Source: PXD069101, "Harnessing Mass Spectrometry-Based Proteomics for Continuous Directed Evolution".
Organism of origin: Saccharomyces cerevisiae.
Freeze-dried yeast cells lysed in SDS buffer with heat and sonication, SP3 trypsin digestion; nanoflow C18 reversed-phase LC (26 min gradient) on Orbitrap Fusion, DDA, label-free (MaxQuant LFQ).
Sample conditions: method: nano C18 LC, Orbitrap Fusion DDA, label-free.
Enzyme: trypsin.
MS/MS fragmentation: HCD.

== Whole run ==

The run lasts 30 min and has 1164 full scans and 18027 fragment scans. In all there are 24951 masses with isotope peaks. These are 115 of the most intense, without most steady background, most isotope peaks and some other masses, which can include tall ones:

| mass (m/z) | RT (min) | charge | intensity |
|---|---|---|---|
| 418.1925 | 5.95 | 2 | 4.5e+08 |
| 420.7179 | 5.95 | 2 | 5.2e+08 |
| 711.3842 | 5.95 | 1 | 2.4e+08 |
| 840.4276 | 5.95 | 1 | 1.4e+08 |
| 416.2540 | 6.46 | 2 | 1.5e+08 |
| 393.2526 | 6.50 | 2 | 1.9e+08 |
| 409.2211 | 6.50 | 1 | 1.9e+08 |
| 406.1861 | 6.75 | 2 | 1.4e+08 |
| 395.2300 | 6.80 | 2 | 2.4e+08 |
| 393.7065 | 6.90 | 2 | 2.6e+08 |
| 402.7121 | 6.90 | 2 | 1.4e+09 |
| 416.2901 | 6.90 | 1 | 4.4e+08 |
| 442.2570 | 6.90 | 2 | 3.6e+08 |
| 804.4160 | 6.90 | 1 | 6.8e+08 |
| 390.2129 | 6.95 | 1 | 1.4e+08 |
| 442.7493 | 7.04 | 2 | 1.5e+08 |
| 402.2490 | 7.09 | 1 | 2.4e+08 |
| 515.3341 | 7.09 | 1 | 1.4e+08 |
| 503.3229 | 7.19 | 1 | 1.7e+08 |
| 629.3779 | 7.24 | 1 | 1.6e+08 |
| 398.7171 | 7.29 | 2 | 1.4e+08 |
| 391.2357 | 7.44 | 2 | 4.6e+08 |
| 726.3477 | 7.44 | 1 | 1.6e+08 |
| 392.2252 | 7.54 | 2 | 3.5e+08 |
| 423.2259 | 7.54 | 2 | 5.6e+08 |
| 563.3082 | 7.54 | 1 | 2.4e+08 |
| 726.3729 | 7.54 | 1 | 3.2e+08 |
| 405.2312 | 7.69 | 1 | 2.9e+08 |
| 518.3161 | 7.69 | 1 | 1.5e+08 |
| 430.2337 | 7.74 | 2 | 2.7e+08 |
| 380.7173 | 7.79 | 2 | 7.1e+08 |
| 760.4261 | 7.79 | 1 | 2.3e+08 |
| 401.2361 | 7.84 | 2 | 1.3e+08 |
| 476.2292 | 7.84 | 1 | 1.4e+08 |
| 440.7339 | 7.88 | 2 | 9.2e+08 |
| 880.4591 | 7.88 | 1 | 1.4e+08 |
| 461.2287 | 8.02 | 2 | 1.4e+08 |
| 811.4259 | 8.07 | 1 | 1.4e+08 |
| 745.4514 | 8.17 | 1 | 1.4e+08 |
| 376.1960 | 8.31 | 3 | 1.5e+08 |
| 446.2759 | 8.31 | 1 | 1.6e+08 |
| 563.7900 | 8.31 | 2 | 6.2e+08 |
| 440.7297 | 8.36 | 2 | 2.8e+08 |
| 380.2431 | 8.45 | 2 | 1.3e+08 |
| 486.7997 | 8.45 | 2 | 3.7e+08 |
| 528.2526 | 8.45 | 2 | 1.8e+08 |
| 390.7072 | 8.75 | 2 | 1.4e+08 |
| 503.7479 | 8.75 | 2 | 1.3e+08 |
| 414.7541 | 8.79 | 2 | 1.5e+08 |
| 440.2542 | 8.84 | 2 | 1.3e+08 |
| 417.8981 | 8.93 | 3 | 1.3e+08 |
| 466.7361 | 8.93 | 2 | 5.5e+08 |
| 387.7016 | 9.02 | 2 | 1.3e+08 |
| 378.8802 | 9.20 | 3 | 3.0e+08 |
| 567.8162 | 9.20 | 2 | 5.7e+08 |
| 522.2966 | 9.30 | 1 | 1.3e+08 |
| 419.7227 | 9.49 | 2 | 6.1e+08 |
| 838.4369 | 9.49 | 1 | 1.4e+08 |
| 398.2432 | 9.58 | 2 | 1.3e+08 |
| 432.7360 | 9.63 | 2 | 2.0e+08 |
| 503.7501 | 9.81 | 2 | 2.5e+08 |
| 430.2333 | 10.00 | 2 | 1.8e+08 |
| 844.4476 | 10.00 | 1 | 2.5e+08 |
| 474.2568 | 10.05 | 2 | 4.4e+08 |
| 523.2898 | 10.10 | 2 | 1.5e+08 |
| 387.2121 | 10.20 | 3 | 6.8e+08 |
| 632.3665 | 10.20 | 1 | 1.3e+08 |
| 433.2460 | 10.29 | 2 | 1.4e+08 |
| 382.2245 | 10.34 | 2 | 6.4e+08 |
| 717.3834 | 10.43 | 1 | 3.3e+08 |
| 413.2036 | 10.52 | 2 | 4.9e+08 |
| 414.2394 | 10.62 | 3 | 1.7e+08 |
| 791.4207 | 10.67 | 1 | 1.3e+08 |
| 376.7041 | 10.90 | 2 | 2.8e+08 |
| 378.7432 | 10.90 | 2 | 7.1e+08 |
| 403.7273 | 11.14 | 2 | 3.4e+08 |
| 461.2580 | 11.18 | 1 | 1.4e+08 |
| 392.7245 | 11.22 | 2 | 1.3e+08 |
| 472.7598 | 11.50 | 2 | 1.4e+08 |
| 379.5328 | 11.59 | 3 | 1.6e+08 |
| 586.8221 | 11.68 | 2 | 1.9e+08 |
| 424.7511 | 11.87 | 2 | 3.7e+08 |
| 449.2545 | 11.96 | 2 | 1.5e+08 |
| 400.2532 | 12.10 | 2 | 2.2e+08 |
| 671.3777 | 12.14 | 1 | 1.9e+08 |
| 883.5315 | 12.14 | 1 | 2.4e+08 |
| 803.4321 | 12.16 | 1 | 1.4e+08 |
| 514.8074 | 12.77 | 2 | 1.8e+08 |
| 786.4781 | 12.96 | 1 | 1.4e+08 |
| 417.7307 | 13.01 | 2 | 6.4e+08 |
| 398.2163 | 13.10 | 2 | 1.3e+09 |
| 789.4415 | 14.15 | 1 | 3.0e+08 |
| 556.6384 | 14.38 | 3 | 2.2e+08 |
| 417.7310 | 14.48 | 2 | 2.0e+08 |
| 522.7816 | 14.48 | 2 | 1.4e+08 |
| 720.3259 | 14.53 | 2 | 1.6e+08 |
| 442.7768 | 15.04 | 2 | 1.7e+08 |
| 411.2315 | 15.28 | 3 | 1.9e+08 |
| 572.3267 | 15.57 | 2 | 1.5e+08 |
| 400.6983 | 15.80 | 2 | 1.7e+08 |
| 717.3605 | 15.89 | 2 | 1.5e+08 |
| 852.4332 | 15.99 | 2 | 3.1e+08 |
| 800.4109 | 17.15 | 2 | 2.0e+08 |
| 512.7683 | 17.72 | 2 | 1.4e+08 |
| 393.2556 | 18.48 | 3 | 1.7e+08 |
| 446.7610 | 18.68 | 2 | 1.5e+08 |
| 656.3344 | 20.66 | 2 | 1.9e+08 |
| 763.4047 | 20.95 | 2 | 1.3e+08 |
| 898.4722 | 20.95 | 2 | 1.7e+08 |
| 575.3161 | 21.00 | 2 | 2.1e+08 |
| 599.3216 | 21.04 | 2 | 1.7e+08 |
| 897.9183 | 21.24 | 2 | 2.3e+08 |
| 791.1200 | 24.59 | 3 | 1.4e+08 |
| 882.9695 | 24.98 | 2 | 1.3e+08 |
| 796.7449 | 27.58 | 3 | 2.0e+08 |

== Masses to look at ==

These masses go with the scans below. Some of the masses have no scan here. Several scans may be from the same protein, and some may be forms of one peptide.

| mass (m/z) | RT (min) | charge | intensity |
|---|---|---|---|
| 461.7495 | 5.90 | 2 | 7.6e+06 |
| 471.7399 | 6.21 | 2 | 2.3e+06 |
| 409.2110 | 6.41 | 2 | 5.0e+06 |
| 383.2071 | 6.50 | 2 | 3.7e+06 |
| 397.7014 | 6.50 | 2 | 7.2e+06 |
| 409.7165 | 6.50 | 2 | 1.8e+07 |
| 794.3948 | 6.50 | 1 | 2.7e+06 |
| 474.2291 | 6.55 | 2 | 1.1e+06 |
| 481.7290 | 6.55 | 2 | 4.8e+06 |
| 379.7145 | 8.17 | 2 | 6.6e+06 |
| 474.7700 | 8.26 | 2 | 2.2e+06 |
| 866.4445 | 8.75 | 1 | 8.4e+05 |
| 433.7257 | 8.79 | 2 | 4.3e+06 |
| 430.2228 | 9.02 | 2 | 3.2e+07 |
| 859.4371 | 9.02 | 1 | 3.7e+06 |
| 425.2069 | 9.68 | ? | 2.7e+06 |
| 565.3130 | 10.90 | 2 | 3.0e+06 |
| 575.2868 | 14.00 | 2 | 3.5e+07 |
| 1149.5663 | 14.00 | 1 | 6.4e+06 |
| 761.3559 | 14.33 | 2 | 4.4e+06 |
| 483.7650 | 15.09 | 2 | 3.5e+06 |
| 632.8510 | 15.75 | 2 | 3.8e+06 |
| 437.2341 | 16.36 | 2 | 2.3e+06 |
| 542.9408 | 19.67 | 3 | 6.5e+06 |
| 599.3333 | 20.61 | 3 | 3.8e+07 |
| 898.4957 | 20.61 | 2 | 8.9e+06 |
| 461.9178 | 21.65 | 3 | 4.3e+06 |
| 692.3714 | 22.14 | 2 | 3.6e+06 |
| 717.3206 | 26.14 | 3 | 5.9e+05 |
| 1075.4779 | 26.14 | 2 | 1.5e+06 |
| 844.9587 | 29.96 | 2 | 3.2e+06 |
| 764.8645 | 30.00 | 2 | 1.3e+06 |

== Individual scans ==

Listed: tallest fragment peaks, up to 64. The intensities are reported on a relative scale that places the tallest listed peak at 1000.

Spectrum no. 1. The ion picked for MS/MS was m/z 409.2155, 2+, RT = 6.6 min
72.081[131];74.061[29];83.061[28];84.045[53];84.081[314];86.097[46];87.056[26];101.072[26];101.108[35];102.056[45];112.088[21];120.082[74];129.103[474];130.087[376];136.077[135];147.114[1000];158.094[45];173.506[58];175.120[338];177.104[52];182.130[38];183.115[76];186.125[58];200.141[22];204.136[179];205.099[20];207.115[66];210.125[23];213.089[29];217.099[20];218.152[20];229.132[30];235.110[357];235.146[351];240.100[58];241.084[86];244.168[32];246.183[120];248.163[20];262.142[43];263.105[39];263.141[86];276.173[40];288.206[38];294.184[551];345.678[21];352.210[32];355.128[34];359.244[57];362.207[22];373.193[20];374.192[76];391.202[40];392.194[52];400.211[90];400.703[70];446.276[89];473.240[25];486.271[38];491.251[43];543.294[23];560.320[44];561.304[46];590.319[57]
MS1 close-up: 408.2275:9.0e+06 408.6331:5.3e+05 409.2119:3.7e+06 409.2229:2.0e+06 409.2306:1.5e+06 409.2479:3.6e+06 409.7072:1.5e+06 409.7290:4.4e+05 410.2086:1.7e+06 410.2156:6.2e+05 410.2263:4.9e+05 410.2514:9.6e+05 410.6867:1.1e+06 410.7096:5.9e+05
Top hit: QENSLAR (very likely)
Annotated peaks: 175.12 (y1), 400.21 (prec-H2O²⁺), 446.28 (y4), 241.08 (b2-NH3), 400.70 (prec-NH3²⁺), 240.10 (b2-H2O), 359.24 (y3), 84.05 (E-H2O immonium), 86.10 (L/I immonium), 158.09 (y1-NH3), 102.06 (E immonium), 560.32 (y5), 355.13 (b3-NH3), 229.13 (y2-NH3), 101.07 (a1), 87.06 (N immonium), 543.29 (y5-NH3), 112.09 (R-NH3 immonium)

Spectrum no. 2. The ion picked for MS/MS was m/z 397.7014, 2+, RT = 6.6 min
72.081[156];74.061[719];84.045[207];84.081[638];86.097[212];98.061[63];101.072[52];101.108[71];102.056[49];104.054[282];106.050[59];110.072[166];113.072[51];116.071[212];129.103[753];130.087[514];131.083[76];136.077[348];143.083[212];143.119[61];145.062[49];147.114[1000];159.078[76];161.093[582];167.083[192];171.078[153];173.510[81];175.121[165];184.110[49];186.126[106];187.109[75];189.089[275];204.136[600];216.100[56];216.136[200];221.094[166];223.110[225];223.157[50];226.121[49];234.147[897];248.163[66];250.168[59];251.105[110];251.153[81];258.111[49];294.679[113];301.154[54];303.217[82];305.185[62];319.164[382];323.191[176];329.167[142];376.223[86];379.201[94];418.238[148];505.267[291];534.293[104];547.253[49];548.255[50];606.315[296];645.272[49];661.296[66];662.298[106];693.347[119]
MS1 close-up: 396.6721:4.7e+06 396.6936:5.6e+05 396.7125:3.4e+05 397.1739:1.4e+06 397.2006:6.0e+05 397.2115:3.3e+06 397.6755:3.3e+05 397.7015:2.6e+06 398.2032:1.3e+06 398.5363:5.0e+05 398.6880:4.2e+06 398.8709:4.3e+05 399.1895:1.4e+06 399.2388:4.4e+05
Top hit: TSTSVDGK (near certain)
Annotated peaks: 147.11 (y1), 129.10 (y1-H2O), 74.06 (a1), 84.08 (K-NH3 immonium), 204.14 (y2), 161.09 (a2), 130.09 (y1-NH3), 319.16 (y3), 606.32 (y6), 505.27 (y5), 189.09 (b2), 72.08 (V immonium), 171.08 (b2-H2O), 418.24 (y4), 693.35 (y7), 186.13 (y2-H2O), 187.11 (y2-NH3), 101.11 (K immonium), 301.15 (y3-H2O)

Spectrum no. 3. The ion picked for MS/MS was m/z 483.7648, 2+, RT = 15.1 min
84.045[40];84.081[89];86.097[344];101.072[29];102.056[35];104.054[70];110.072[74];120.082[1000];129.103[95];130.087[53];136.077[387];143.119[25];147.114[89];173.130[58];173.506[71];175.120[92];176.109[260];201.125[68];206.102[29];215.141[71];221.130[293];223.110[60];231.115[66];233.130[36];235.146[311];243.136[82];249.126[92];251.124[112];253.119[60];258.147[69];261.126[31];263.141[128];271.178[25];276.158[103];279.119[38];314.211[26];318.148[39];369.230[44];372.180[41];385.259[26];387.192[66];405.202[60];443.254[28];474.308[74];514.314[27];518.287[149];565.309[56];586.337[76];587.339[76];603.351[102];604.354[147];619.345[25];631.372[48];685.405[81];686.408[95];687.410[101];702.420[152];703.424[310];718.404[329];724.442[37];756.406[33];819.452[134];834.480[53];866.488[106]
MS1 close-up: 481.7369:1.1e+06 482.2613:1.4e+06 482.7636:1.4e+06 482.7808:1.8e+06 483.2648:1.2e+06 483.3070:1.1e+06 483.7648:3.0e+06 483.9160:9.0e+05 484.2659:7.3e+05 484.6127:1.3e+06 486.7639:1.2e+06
Top hit: FTSILEEK (near certain)
Annotated peaks: 120.08 (F immonium), 86.10 (L/I immonium), 718.40 (y6), 221.13 (a2), 518.29 (y4), 819.45 (y7), 276.16 (y2), 129.10 (y1-H2O), 249.13 (b2), 84.08 (K-NH3 immonium), 147.11 (y1), 243.14 (internal LE), 215.14 (internal LE-CO), 258.15 (y2-H2O), 201.13 (internal SI), 231.12 (b2-H2O), 387.19 (y3-H2O), 405.20 (y3), 173.13 (internal SI-CO), 130.09 (y1-NH3), 631.37 (y5), 372.18 (internal LEE), 84.05 (E-H2O immonium), 318.15 (b3-H2O), 102.06 (E immonium), 443.25 (internal SILE), 314.21 (internal SIL)

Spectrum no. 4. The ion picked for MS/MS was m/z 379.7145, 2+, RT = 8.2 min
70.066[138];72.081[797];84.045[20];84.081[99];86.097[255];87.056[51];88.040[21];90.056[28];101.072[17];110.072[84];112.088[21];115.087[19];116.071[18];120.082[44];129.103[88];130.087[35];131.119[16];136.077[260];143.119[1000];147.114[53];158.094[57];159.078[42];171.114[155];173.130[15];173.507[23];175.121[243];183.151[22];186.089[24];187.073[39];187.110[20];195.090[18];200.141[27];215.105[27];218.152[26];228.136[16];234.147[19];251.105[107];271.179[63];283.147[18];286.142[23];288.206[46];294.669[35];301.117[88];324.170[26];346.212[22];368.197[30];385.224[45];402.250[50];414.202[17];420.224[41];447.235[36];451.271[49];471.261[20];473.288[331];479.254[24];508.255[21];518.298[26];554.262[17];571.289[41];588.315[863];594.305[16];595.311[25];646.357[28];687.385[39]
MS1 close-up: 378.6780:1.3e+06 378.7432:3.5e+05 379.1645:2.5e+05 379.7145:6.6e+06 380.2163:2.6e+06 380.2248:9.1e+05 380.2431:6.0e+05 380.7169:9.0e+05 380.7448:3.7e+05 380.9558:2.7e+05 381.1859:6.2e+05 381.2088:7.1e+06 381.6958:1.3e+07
Top hit: AVDANLR (near certain)
Annotated peaks: 143.12 (a2), 588.32 (y5), 72.08 (V immonium), 473.29 (y4), 86.10 (L/I immonium), 175.12 (y1), 171.11 (b2), 301.12 (internal DAN), 271.18 (y2-NH3), 158.09 (y1-NH3), 87.06 (N immonium), 402.25 (y3), 288.21 (y2), 385.22 (y3-NH3), 159.08 (internal DA-CO), 571.29 (y5-NH3), 687.39 (y6), 187.07 (internal DA), 200.14 (internal NL-CO), 215.11 (internal VD), 186.09 (internal AN), 286.14 (b3), 88.04 (D immonium), 112.09 (R-NH3 immonium), 187.11 (internal VD-CO), 414.20 (internal DANL), 228.14 (internal NL)

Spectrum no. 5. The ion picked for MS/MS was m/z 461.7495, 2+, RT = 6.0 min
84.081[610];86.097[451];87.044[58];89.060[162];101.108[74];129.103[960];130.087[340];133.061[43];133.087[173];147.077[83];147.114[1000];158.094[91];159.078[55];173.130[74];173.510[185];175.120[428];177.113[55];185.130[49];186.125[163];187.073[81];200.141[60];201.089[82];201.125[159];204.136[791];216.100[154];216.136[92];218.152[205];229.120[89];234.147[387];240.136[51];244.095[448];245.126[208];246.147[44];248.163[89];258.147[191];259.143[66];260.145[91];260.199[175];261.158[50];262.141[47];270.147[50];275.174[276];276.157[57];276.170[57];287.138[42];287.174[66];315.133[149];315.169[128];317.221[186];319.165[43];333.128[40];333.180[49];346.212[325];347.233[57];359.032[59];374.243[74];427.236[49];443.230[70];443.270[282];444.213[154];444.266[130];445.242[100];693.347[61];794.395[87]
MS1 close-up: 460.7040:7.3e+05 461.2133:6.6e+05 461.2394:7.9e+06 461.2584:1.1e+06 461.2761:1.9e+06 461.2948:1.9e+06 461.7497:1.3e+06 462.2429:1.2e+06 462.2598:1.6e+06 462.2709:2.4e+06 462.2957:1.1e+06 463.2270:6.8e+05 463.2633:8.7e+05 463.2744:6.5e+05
Against scan 2, the neutral mass is about 128.10 Da heavier. Recurring here: scan 2's y1, y2, y3 and y7.
Top hit: KTSTSVDGK (near certain)
Annotated peaks: 147.11 (y1), 129.10 (y1-H2O), 204.14 (y2), 84.08 (K-NH3 immonium), 130.09 (y1-NH3), 186.13 (y2-H2O), 794.40 (y8), 101.11 (a1), 693.35 (y7), 319.17 (y3)

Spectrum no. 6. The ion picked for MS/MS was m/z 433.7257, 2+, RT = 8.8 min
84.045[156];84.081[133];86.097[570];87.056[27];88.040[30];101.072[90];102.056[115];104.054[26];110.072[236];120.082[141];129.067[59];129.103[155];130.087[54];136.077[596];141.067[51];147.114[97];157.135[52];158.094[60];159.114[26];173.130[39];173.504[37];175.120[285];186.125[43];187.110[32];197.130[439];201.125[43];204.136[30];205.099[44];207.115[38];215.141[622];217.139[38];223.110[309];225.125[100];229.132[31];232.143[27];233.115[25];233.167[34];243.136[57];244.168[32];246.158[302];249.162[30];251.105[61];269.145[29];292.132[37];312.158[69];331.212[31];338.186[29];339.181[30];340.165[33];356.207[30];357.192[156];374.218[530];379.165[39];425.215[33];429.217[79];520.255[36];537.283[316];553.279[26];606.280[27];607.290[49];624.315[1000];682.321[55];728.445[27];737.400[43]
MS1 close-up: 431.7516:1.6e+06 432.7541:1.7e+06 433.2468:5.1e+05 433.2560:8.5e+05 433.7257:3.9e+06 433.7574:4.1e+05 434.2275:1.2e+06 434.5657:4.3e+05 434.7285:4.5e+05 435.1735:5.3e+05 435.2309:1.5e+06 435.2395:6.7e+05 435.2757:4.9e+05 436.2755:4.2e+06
Top hit: ELSYQAR (near certain)
Annotated peaks: 624.32 (y5), 215.14 (a2), 136.08 (Y immonium), 86.10 (L/I immonium), 374.22 (y3), 537.28 (y4), 223.11 (internal SY-CO), 246.16 (y2), 175.12 (y1), 357.19 (y3-NH3), 84.05 (E-H2O immonium), 102.06 (a1), 225.13 (b2-H2O), 101.07 (Q immonium), 312.16 (b3-H2O), 251.11 (internal SY), 158.09 (y1-NH3), 243.14 (b2), 607.29 (y5-NH3), 737.40 (y6), 201.13 (internal LS), 173.13 (internal LS-CO), 379.17 (internal SYQ), 292.13 (internal YQ), 520.26 (y4-NH3), 425.22 (prec-NH3²⁺), 229.13 (y2-NH3), 356.21 (y3-H2O), 269.15 (y4²⁺)

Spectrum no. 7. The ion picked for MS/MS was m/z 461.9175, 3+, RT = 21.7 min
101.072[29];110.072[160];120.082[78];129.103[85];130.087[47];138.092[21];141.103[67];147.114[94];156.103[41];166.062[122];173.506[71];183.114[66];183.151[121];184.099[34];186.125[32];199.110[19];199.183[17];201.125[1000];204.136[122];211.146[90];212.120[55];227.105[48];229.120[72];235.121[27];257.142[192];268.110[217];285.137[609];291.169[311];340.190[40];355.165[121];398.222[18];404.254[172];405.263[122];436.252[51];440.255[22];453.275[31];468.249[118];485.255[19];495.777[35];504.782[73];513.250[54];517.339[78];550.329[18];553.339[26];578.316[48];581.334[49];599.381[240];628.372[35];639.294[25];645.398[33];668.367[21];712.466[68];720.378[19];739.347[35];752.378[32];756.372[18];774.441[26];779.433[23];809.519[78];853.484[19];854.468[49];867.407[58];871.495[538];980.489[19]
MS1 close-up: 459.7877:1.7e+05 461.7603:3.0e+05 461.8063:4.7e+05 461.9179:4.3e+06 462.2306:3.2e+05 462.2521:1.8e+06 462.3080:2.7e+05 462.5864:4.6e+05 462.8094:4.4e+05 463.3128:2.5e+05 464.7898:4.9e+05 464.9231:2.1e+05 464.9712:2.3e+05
Top hit: DLFHPEQLISGK (near certain)
Annotated peaks: 201.13 (a2), 285.14 (internal FH), 871.50 (y8), 291.17 (y3), 257.14 (internal FH-CO), 404.25 (y4), 110.07 (H immonium), 204.14 (y2), 355.17 (internal PEQ), 468.25 (internal PEQL), 147.11 (y1), 129.10 (y1-H2O), 517.34 (y5), 120.08 (F immonium), 504.78 (y9²⁺), 229.12 (b2), 867.41 (b7), 513.25 (b4), 436.25 (y8²⁺), 581.33 (internal PEQLI), 854.47 (y8-NH3), 578.32 (y10²⁺), 227.11 (internal PE), 130.09 (y1-NH3), 739.35 (b6), 495.78 (y9-H2O²⁺), 628.37 (y6-NH3), 645.40 (y6), 186.13 (y2-H2O), 101.07 (Q immonium), 235.12 (internal HP), 774.44 (y7), 668.37 (internal PEQLIS), 980.49 (b8), 485.26 (a4), 853.48 (y8-H2O), 199.11 (internal PE-CO), 398.22 (internal LFH)

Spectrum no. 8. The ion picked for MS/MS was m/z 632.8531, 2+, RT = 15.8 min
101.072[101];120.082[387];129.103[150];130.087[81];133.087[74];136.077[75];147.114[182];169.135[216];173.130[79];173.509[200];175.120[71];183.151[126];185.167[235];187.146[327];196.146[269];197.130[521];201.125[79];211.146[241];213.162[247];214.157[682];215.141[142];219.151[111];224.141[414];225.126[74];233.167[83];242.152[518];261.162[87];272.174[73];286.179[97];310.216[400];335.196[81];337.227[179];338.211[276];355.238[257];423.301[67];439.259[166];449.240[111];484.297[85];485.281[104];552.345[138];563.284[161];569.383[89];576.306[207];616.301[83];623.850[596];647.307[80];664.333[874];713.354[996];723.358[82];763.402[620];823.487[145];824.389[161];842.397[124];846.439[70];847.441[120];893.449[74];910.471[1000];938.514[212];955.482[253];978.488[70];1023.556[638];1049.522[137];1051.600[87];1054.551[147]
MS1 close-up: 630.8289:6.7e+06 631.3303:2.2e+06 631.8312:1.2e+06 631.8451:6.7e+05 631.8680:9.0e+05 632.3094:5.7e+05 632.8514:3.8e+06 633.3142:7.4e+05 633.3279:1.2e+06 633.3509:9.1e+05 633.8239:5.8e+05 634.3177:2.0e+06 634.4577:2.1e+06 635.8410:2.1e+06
Top hit: QLIFVTNNSTK (near certain)
Annotated peaks: 910.47 (y8), 664.33 (y6), 214.16 (a2), 1023.56 (y9), 763.40 (y7), 623.85 (prec-H2O²⁺), 242.15 (b2), 224.14 (b2-H2O), 120.08 (F immonium), 338.21 (b3-NH3), 355.24 (b3), 147.11 (y1), 337.23 (b3-H2O), 563.28 (y5), 129.10 (y1-H2O), 449.24 (y4), 485.28 (b4-NH3), 101.07 (a1), 261.16 (internal IF), 484.30 (b4-H2O), 233.17 (internal IF-CO), 130.09 (y1-NH3), 335.20 (y3), 647.31 (y6-NH3), 201.13 (internal VT), 173.13 (internal VT-CO), 225.13 (b2-NH3), 893.45 (y8-NH3)

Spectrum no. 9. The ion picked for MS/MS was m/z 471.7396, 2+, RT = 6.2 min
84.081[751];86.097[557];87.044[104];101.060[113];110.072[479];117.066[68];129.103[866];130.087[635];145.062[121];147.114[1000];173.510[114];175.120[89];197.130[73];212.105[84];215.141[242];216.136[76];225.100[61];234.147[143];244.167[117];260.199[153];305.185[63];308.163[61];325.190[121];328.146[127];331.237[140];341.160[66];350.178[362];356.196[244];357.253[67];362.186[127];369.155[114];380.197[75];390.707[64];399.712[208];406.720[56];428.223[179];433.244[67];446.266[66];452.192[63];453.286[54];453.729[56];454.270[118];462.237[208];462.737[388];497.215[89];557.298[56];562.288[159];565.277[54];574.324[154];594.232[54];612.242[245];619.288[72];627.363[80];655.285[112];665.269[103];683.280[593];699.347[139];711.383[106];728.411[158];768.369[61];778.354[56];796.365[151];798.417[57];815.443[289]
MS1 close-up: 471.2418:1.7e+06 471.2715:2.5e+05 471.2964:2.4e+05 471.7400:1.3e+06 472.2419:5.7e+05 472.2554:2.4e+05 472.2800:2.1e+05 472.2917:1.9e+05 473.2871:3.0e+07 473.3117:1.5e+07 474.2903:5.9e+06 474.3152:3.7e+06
Top hit: SGSHQDAIK (near certain)
Annotated peaks: 147.11 (y1), 129.10 (y1-H2O), 84.08 (K-NH3 immonium), 130.09 (y1-NH3), 683.28 (b7), 86.10 (L/I immonium), 110.07 (H immonium), 462.74 (prec-H2O²⁺), 612.24 (b6), 356.20 (y6²⁺), 399.71 (y7²⁺), 428.22 (y8²⁺), 574.32 (y5), 260.20 (y2), 796.37 (b8), 331.24 (y3), 145.06 (b2), 369.16 (b4), 655.29 (a7), 711.38 (y6), 665.27 (b7-H2O), 497.22 (b5), 117.07 (a2), 341.16 (a4), 446.27 (y4), 390.71 (y7-H2O²⁺), 452.19 (internal HQDA), 768.37 (a8), 225.10 (internal SH), 798.42 (y7), 557.30 (y5-NH3), 778.35 (b8-H2O), 594.23 (b6-H2O)

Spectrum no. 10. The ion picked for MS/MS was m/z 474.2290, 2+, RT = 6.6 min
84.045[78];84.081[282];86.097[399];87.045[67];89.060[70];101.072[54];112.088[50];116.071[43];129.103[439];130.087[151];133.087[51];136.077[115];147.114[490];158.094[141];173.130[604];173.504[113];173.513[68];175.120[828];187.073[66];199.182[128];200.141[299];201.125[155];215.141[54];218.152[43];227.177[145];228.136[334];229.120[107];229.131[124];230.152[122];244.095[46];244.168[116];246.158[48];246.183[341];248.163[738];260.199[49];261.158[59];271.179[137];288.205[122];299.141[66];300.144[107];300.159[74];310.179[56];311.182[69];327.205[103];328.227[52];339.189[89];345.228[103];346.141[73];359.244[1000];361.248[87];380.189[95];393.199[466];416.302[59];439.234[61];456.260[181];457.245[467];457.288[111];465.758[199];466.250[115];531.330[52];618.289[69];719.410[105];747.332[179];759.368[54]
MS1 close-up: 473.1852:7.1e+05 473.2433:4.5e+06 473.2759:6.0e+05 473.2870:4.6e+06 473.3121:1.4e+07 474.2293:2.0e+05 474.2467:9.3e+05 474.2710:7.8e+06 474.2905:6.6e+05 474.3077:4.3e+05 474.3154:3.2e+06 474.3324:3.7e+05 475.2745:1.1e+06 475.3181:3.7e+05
Top hit: SLENNENK (very likely)
Annotated peaks: 173.13 (a2), 147.11 (y1), 129.10 (y1-H2O), 86.10 (L/I immonium), 84.08 (K-NH3 immonium), 747.33 (y6), 201.13 (b2), 130.09 (y1-NH3), 84.05 (E-H2O immonium), 618.29 (y5), 261.16 (y2)

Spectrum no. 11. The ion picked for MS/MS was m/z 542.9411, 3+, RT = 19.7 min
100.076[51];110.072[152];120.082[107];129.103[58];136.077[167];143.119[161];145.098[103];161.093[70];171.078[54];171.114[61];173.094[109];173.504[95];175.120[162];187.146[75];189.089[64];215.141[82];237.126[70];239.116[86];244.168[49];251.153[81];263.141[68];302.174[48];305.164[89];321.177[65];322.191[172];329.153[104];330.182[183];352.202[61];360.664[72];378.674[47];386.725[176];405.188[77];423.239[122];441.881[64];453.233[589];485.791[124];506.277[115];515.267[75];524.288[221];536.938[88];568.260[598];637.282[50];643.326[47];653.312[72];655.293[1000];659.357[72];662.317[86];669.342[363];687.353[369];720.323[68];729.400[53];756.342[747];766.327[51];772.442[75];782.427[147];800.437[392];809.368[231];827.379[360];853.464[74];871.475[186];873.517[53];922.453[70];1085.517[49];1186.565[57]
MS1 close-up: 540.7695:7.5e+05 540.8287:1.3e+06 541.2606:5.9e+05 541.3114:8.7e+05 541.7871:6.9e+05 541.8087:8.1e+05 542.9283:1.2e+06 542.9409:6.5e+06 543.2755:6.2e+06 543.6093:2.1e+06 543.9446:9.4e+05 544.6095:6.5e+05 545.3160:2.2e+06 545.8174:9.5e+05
Top hit: ATIHTYLATSDMFR (near certain)
Annotated peaks: 655.29 (y5), 756.34 (y6), 568.26 (y4), 453.23 (y3), 800.44 (b7), 687.35 (b6), 669.34 (b6-H2O), 827.38 (y7), 809.37 (y7-H2O), 524.29 (b5), 871.48 (b8), 322.19 (y2), 136.08 (Y immonium), 175.12 (y1), 110.07 (H immonium), 782.43 (b7-H2O), 423.24 (b4), 506.28 (b5-H2O), 173.09 (b2), 120.08 (F immonium), 145.10 (a2), 305.16 (y2-NH3), 536.94 (prec-H2O³⁺), 662.32 (y11-H2O²⁺), 239.12 (internal HT), 215.14 (internal TI), 251.15 (internal IH), 405.19 (y7-H2O²⁺), 515.27 (internal IHTY), 187.15 (internal TI-CO), 772.44 (a7), 853.46 (b8-H2O), 653.31 (b12²⁺), 659.36 (a6), 922.45 (y8-H2O), 161.09 (internal TS-CO), 189.09 (internal TS), 352.20 (internal TIH), 1186.57 (y10-H2O), 171.08 (internal TS-H2O), 637.28 (y5-H2O), 1085.52 (y9-H2O), 378.67 (y6²⁺)

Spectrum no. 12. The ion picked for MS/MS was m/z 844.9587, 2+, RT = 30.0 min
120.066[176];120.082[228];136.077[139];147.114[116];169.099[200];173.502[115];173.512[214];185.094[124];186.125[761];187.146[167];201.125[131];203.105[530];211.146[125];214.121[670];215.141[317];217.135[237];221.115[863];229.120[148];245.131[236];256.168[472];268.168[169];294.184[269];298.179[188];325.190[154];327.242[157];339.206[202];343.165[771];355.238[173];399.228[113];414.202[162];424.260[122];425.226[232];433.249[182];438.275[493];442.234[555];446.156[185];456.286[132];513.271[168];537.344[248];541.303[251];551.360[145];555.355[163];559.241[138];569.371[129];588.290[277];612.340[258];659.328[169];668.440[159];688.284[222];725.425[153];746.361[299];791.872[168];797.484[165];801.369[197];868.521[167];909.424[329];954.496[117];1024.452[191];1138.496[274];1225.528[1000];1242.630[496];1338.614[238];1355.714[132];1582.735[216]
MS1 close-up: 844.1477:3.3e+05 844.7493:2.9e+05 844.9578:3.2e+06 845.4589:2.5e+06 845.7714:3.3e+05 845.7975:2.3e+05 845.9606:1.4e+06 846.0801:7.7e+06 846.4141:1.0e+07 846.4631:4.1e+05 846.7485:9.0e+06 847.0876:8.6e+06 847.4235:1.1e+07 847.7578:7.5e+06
Top hit: VGVVSILEAGDSDILTT (near certain)
Annotated peaks: 221.12 (y2), 203.11 (y2-H2O), 1242.63 (b13), 256.17 (b3), 746.36 (y7-H2O), 537.34 (b6-H2O), 120.07 (y1), 355.24 (b4), 868.52 (b9), 797.48 (b8), 555.36 (b6), 668.44 (b7), 327.24 (a4), 1355.71 (b14), 424.26 (b5-H2O)

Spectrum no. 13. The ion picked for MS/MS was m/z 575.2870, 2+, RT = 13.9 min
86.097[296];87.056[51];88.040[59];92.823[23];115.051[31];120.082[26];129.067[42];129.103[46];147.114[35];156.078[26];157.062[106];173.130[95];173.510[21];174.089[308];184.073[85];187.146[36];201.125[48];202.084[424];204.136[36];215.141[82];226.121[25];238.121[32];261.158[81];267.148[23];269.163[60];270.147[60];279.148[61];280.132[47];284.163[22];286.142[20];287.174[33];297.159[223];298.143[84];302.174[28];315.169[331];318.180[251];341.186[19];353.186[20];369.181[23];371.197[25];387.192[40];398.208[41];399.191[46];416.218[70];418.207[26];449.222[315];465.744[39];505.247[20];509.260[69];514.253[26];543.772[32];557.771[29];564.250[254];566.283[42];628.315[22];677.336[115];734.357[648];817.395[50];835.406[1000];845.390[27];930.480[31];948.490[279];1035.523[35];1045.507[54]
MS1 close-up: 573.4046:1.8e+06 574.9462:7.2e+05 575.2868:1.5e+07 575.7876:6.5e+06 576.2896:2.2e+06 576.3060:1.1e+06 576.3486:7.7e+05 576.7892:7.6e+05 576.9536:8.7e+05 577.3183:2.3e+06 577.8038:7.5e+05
Top hit: NSLTGLDMGGGK (near certain)
Annotated peaks: 835.41 (y9), 734.36 (y8), 202.08 (b2), 315.17 (b3), 449.22 (y5), 174.09 (a2), 86.10 (L/I immonium), 948.49 (y10), 564.25 (y6), 318.18 (y4), 297.16 (b3-H2O), 677.34 (y7), 173.13 (internal SL-CO), 184.07 (b2-H2O), 298.14 (b3-NH3), 215.14 (internal LT), 261.16 (y3), 416.22 (b4), 509.26 (y11-H2O²⁺), 88.04 (D immonium), 87.06 (a1), 817.40 (y9-H2O), 201.13 (internal SL), 399.19 (b4-NH3), 129.10 (y1-H2O), 566.28 (prec-H2O²⁺), 398.21 (b4-H2O), 387.19 (internal TGLD), 465.74 (y10-H2O²⁺), 187.15 (internal LT-CO), 204.14 (y2), 147.11 (y1), 1035.52 (y11), 287.17 (a3), 930.48 (y10-H2O), 115.05 (internal GG), 302.17 (internal SLT), 418.21 (y9²⁺), 284.16 (internal SLT-H2O), 286.14 (internal GLD)

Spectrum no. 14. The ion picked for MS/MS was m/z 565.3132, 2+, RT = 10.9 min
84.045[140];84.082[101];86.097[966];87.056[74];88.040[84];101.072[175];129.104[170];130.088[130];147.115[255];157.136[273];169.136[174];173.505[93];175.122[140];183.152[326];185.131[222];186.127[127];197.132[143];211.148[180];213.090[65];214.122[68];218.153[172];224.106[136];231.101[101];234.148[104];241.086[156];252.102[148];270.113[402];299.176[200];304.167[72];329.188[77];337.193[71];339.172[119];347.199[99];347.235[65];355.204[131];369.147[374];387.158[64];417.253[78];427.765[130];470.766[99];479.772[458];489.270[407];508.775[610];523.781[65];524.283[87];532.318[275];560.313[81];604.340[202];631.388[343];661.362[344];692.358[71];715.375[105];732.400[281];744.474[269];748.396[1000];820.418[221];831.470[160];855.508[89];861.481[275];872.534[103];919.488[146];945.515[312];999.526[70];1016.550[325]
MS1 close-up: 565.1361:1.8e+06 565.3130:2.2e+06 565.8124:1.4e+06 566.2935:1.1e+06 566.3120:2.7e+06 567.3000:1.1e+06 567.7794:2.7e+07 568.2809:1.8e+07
Top hit: IPVQETDISK (near certain)
Annotated peaks: 86.10 (L/I immonium), 508.78 (y9²⁺), 183.15 (a2), 1016.55 (y9), 147.12 (y1), 820.42 (y7), 211.15 (b2), 101.07 (Q immonium), 129.10 (y1-H2O), 919.49 (y8), 84.05 (E-H2O immonium), 130.09 (y1-NH3), 234.15 (y2), 84.08 (K-NH3 immonium), 88.04 (D immonium), 692.36 (y6), 347.24 (y3)
Likely interfering peptide: DGPLSTNVEAK, 2+, precursor 565.79. Ions: 218.15 (y2), 270.11 (b3), 347.20 (y3), 560.31 (y5), 661.36 (y6), 748.40 (y7), 861.48 (y8)

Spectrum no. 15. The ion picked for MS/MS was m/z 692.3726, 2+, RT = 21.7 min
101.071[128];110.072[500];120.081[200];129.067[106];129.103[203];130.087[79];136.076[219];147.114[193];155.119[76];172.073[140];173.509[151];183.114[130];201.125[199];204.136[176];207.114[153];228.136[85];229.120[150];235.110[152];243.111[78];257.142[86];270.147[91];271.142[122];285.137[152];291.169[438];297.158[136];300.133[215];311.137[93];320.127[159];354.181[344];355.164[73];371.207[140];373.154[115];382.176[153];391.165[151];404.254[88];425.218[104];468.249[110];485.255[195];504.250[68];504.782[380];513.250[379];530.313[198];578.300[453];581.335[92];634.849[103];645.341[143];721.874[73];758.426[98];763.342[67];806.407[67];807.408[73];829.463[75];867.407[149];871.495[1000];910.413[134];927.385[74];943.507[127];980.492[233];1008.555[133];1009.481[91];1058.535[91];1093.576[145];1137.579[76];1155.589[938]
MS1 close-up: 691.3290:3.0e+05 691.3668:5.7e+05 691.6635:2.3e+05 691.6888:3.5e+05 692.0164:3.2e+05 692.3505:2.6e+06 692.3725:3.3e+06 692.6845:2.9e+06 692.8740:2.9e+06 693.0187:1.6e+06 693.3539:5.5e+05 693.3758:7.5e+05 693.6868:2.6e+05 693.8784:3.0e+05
The same neutral mass as scan 7, at another charge and at about the same time. Shared peaks include that scan's b7, b8, y1, y2, y3, y4, y8 and y9²⁺.
Top hit: DLFHPEQLISGK (near certain)
Annotated peaks: 871.50 (y8), 110.07 (H immonium), 291.17 (y3), 504.78 (y9²⁺), 513.25 (b4), 980.49 (b8), 129.10 (y1-H2O), 120.08 (F immonium), 201.13 (a2), 485.26 (a4), 147.11 (y1), 204.14 (y2), 285.14 (internal FH), 229.12 (b2), 867.41 (b7), 1093.58 (b9), 1008.56 (y9), 101.07 (Q immonium), 468.25 (internal PEQL), 581.34 (internal PEQLI), 404.25 (y4), 257.14 (internal FH-CO), 130.09 (y1-NH3), 355.16 (internal PEQ)

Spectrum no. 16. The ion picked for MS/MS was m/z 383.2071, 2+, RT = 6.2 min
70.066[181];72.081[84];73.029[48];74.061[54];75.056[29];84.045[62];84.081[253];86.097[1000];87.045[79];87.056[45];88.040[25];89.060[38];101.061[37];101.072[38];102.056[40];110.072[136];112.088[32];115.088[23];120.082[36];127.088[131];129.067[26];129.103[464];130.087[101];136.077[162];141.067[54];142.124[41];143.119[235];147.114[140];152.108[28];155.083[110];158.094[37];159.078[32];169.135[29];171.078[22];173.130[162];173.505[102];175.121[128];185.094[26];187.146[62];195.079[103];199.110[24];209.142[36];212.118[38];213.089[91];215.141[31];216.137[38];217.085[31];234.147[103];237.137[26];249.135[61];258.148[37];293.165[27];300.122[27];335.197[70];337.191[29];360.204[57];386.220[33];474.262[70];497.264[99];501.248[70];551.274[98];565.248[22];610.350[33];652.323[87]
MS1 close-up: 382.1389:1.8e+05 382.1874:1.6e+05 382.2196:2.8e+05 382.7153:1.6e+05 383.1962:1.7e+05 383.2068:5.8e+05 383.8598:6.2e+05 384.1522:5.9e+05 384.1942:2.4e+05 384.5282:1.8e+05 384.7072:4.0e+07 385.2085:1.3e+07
Top hit: LTSETSK (near certain)
Annotated peaks: 86.10 (L/I immonium), 129.10 (y1-H2O), 84.08 (K-NH3 immonium), 147.11 (y1), 234.15 (y2), 130.09 (y1-NH3), 551.27 (y5), 652.32 (y6), 335.20 (y3), 187.15 (a2), 84.05 (E-H2O immonium), 74.06 (T immonium), 102.06 (E immonium), 216.14 (y2-H2O), 215.14 (b2)

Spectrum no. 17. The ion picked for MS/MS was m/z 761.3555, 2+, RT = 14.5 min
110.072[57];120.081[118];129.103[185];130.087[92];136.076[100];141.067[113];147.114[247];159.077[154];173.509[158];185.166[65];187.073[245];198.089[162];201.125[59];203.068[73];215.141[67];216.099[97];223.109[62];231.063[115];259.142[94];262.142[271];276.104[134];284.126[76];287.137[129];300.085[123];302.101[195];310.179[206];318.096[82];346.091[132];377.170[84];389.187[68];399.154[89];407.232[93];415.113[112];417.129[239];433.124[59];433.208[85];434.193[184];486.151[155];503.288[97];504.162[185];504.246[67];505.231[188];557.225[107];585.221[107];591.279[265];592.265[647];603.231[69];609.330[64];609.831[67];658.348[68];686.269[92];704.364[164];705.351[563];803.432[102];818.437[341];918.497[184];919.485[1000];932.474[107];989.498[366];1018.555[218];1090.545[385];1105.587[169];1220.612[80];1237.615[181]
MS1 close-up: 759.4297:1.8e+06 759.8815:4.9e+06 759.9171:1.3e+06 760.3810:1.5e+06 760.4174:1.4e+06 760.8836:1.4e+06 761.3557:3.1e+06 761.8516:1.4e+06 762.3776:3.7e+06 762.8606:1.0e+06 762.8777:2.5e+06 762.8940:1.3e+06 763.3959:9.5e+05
Top hit: KDESDSENDIEIK (toss-up)
Annotated peaks: 147.11 (y1), 129.10 (y1-H2O), 557.23 (b5-H2O), 130.09 (y1-NH3)

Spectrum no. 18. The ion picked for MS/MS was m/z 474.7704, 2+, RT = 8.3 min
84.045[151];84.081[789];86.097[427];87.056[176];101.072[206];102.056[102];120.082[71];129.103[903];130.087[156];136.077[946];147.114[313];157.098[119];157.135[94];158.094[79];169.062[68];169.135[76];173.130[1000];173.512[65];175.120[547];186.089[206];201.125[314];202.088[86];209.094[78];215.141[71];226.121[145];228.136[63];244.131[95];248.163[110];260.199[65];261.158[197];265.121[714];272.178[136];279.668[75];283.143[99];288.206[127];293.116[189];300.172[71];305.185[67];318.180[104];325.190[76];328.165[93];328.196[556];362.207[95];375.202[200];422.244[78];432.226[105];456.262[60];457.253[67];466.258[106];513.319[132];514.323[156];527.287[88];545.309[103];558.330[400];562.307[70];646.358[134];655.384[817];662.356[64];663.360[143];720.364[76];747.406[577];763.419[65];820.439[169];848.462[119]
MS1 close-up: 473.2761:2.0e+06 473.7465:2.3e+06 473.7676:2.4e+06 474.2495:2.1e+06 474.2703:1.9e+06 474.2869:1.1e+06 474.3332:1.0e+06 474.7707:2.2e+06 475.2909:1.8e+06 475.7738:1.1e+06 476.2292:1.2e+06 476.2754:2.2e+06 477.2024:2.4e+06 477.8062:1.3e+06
Top hit: KGFNLQNK (very likely)
Annotated peaks: 129.10 (y1-H2O), 84.08 (K-NH3 immonium), 86.10 (L/I immonium), 147.11 (y1), 101.07 (Q immonium), 261.16 (y2), 87.06 (N immonium), 820.44 (y7), 130.09 (y1-NH3), 84.05 (Q-NH3 immonium), 466.26 (prec-NH3²⁺), 244.13 (y2-NH3), 120.08 (F immonium), 763.42 (y6)

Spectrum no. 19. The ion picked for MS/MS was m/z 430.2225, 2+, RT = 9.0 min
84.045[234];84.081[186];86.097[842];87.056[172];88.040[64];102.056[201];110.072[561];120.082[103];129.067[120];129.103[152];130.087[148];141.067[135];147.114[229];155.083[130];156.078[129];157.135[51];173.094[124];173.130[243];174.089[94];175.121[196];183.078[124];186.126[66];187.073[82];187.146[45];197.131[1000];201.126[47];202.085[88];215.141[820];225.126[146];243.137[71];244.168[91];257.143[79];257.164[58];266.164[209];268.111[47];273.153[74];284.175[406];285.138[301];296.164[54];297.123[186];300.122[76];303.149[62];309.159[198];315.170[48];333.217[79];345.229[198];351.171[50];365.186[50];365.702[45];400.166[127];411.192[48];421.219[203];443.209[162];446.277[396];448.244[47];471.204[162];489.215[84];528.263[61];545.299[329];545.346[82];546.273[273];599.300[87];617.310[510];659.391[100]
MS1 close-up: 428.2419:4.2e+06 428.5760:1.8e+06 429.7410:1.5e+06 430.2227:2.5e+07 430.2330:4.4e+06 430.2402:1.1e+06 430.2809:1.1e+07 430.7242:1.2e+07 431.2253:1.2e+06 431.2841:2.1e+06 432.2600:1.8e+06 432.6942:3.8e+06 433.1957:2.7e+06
Top hit: ELADFHK (very likely)
Annotated peaks: 86.10 (L/I immonium), 215.14 (a2), 110.07 (H immonium), 617.31 (y5), 284.18 (y2), 285.14 (internal FH), 546.27 (y4), 84.05 (E-H2O immonium), 147.11 (y1), 266.16 (y2-H2O), 421.22 (prec-H2O²⁺), 102.06 (a1), 309.16 (y5²⁺), 84.08 (K-NH3 immonium), 471.20 (internal ADFH), 129.10 (y1-H2O), 130.09 (y1-NH3), 225.13 (b2-H2O), 400.17 (internal DFH), 120.08 (F immonium), 599.30 (y5-H2O), 187.07 (internal AD), 257.14 (internal FH-CO), 243.14 (b2), 88.04 (D immonium), 528.26 (y4-H2O), 296.16 (b3-H2O), 411.19 (b4-H2O), 365.70 (y6²⁺)

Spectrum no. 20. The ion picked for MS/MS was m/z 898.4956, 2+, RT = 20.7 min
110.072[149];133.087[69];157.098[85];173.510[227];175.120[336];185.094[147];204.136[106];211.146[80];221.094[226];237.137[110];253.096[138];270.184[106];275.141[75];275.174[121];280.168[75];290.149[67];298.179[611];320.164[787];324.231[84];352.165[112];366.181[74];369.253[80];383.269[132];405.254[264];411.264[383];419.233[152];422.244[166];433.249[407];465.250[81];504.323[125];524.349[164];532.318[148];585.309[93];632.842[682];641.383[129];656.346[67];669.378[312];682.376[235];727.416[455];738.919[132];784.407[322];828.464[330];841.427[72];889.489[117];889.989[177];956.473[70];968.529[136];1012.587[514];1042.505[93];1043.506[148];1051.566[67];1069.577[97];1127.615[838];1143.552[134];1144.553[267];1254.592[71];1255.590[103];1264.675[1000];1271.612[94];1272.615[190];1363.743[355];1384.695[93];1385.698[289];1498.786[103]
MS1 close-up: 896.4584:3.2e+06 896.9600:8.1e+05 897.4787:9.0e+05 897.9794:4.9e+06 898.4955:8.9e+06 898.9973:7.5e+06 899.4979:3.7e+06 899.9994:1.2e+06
Top hit: YGVIVHDIATPNLIDR (near certain)
Annotated peaks: 1264.68 (y11), 1127.62 (y10), 320.16 (b3), 632.84 (y11²⁺), 1012.59 (y9), 727.42 (y6), 433.25 (b4), 1363.74 (y12), 175.12 (y1), 828.46 (y7), 784.41 (b7), 669.38 (b6), 405.25 (a4), 682.38 (y12²⁺), 221.09 (b2), 889.99 (prec-NH3²⁺), 110.07 (H immonium), 532.32 (b5), 253.10 (internal HD), 968.53 (b9), 738.92 (y13²⁺), 641.38 (a6), 504.32 (a5), 889.49 (prec-H2O²⁺), 352.17 (internal VHD), 237.14 (internal VH), 270.18 (internal GVI), 1069.58 (b10), 157.10 (internal GV), 465.25 (internal IVHD), 369.25 (internal GVIV), 366.18 (internal HDI), 290.15 (y2), 1051.57 (b10-H2O)

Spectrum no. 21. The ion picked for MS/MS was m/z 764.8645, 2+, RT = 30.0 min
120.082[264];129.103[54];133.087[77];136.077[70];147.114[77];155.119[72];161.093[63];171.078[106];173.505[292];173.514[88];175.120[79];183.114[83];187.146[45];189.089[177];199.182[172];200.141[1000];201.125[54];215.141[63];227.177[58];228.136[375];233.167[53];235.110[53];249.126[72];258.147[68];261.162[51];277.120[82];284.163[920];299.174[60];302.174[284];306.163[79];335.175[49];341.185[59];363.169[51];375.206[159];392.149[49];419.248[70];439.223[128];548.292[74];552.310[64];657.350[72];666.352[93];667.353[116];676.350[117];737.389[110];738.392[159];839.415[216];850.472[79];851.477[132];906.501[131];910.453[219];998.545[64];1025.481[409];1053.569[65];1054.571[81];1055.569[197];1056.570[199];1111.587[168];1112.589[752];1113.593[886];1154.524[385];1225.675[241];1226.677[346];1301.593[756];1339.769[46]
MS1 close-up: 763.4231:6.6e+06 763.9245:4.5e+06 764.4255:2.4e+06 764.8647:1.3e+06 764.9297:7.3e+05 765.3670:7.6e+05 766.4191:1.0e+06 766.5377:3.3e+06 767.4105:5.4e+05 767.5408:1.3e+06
Top hit: NIFEDAYQEIMR (near certain)
Annotated peaks: 200.14 (a2), 1301.59 (y10), 1025.48 (y8), 1154.52 (y9), 228.14 (b2), 120.08 (F immonium), 910.45 (y7), 839.42 (y6), 375.21 (b3), 676.35 (y5), 306.16 (y2), 175.12 (y1), 548.29 (y4), 136.08 (Y immonium), 419.25 (y3), 363.17 (internal AYQ), 392.15 (internal FED)
Likely interfering peptide: STIIGGFLANLYEK, 2+, precursor 763.42. Ions: 147.11 (y1), 189.09 (b2), 302.17 (b3), 439.22 (y3), 552.31 (y4), 666.35 (y5), 737.39 (y6), 850.47 (y7), 1054.57 (y9), 1111.59 (y10)

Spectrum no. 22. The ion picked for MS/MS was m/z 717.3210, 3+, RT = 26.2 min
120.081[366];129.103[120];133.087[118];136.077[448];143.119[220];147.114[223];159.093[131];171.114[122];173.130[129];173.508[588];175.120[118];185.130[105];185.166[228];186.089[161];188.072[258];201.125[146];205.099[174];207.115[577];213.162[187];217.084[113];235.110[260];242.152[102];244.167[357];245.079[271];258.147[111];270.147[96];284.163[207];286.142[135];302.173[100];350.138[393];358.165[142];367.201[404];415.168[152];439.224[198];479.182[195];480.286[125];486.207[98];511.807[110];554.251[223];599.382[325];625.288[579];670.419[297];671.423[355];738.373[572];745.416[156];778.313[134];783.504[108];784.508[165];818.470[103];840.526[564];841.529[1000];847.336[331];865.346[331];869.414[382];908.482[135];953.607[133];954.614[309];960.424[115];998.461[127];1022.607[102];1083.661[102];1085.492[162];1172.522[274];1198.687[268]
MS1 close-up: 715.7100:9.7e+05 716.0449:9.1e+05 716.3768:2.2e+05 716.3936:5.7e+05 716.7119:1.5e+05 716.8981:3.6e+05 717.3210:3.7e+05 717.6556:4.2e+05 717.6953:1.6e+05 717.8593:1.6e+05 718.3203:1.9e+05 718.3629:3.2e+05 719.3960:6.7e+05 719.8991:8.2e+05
Top hit: APMADYESISSEMIADYEK (near certain)
Annotated peaks: 625.29 (y5), 738.37 (y6), 136.08 (Y immonium), 350.14 (internal ADY), 869.41 (y7), 847.34 (b8-H2O), 865.35 (b8), 1172.52 (y10), 147.11 (y1), 554.25 (y4), 439.22 (y3), 479.18 (internal ADYE), 1085.49 (y9), 415.17 (internal PMAD), 778.31 (b7), 998.46 (y8), 129.10 (y1-H2O), 960.42 (b9-H2O), 258.15 (y2-H2O), 486.21 (b5)

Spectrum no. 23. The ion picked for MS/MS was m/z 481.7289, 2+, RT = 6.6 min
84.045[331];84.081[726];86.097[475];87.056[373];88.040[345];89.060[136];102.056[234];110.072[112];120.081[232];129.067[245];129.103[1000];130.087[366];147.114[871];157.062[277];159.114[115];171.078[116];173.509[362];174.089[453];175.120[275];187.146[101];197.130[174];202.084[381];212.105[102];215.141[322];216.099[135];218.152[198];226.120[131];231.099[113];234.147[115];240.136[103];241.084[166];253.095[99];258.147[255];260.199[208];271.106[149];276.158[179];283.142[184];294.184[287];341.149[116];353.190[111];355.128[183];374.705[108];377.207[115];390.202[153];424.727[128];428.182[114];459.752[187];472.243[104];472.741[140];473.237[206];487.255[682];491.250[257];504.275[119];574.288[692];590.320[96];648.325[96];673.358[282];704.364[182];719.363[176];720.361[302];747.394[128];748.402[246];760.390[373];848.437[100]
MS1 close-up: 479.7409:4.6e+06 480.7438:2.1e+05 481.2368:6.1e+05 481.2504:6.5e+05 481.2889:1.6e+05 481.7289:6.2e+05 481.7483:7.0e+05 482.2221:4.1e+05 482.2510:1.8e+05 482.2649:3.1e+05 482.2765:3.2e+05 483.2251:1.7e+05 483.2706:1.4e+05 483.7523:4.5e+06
Top hit: EENVNTEK (very likely)
Annotated peaks: 129.10 (y1-H2O), 147.11 (y1), 84.08 (K-NH3 immonium), 87.06 (N immonium), 130.09 (y1-NH3), 84.05 (E-H2O immonium), 491.25 (y4), 258.15 (y2-H2O), 102.06 (a1), 473.24 (y4-H2O), 355.13 (b3-H2O), 704.36 (y6), 276.16 (y2), 241.08 (b2-H2O), 377.21 (y3), 231.10 (a2), 590.32 (y5)

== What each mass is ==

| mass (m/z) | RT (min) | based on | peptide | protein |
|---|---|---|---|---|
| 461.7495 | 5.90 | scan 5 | KTSTSVDGK | HTB2 |
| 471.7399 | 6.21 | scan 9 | SGSHQDAIK | LEU4 (or a close relative) |
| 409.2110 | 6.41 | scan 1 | QENSLAR | ASE1 |
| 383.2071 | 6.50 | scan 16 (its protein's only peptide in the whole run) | LTSETSK | YGR017W (rests on one peptide) |
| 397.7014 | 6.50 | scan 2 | TSTSVDGK | HTB2 |
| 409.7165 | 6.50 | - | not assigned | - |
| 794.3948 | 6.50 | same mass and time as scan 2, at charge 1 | TSTSVDGK | HTB2 |
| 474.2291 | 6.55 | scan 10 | SLENNENK | CAB1 |
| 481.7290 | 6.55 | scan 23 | EENVNTEK | - |
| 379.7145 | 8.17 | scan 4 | AVDANLR | LYS12 |
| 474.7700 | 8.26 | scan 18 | KGFNLQNK | LEU4 |
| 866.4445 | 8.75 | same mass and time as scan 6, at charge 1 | ELSYQAR | UBA1 |
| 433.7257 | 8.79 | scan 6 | ELSYQAR | UBA1 |
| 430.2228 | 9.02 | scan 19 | ELADFHK | PSA1 |
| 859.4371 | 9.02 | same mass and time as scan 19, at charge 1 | ELADFHK | PSA1 |
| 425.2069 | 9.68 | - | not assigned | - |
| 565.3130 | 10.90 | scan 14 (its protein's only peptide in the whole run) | IPVQETDISK | YER010C (rests on one peptide) |
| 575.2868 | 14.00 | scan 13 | NSLTGLDMGGGK | GDH1 |
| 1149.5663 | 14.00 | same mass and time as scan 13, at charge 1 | NSLTGLDMGGGK | GDH1 |
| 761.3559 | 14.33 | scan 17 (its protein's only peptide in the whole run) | KDESDSENDIEIK (uncertain) | NUP2, if the peptide is right (rests on one peptide) |
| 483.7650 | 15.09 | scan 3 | FTSILEEK | ARG8 |
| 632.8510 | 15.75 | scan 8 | QLIFVTNNSTK | PHO13 |
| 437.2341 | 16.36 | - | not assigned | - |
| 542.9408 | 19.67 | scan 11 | ATIHTYLATSDMFR | LEU4 (or a close relative) |
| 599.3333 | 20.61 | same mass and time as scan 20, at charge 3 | YGVIVHDIATPNLIDR | PSA1 |
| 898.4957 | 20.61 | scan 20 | YGVIVHDIATPNLIDR | PSA1 |
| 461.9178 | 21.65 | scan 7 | DLFHPEQLISGK | TUB1 |
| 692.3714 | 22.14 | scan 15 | DLFHPEQLISGK | TUB1 |
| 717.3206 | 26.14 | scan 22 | APMADYESISSEMIADYEK | YHI9 |
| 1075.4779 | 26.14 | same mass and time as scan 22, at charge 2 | APMADYESISSEMIADYEK | YHI9 |
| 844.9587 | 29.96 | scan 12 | VGVVSILEAGDSDILTT | RPL30 |
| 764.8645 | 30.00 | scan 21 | NIFEDAYQEIMR | RSP5 |

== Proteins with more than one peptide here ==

- Scans 2 and 5: 2 peptides of Histone H2B.2 (HTB2, P02294). These scans cover residues 23-31 of its 131 residues.
- Scans 9, 11 and 18: 3 peptides of 2-isopropylmalate synthase (LEU4, P06208). These scans cover residues 151-164 and 366-382 of its 619 residues. 2 of the peptides could also come from a close relative.
- Scans 19 and 20: 2 peptides of Mannose-1-phosphate guanyltransferase (PSA1, P41940). These scans cover residues 119-125 and 144-159 of its 361 residues.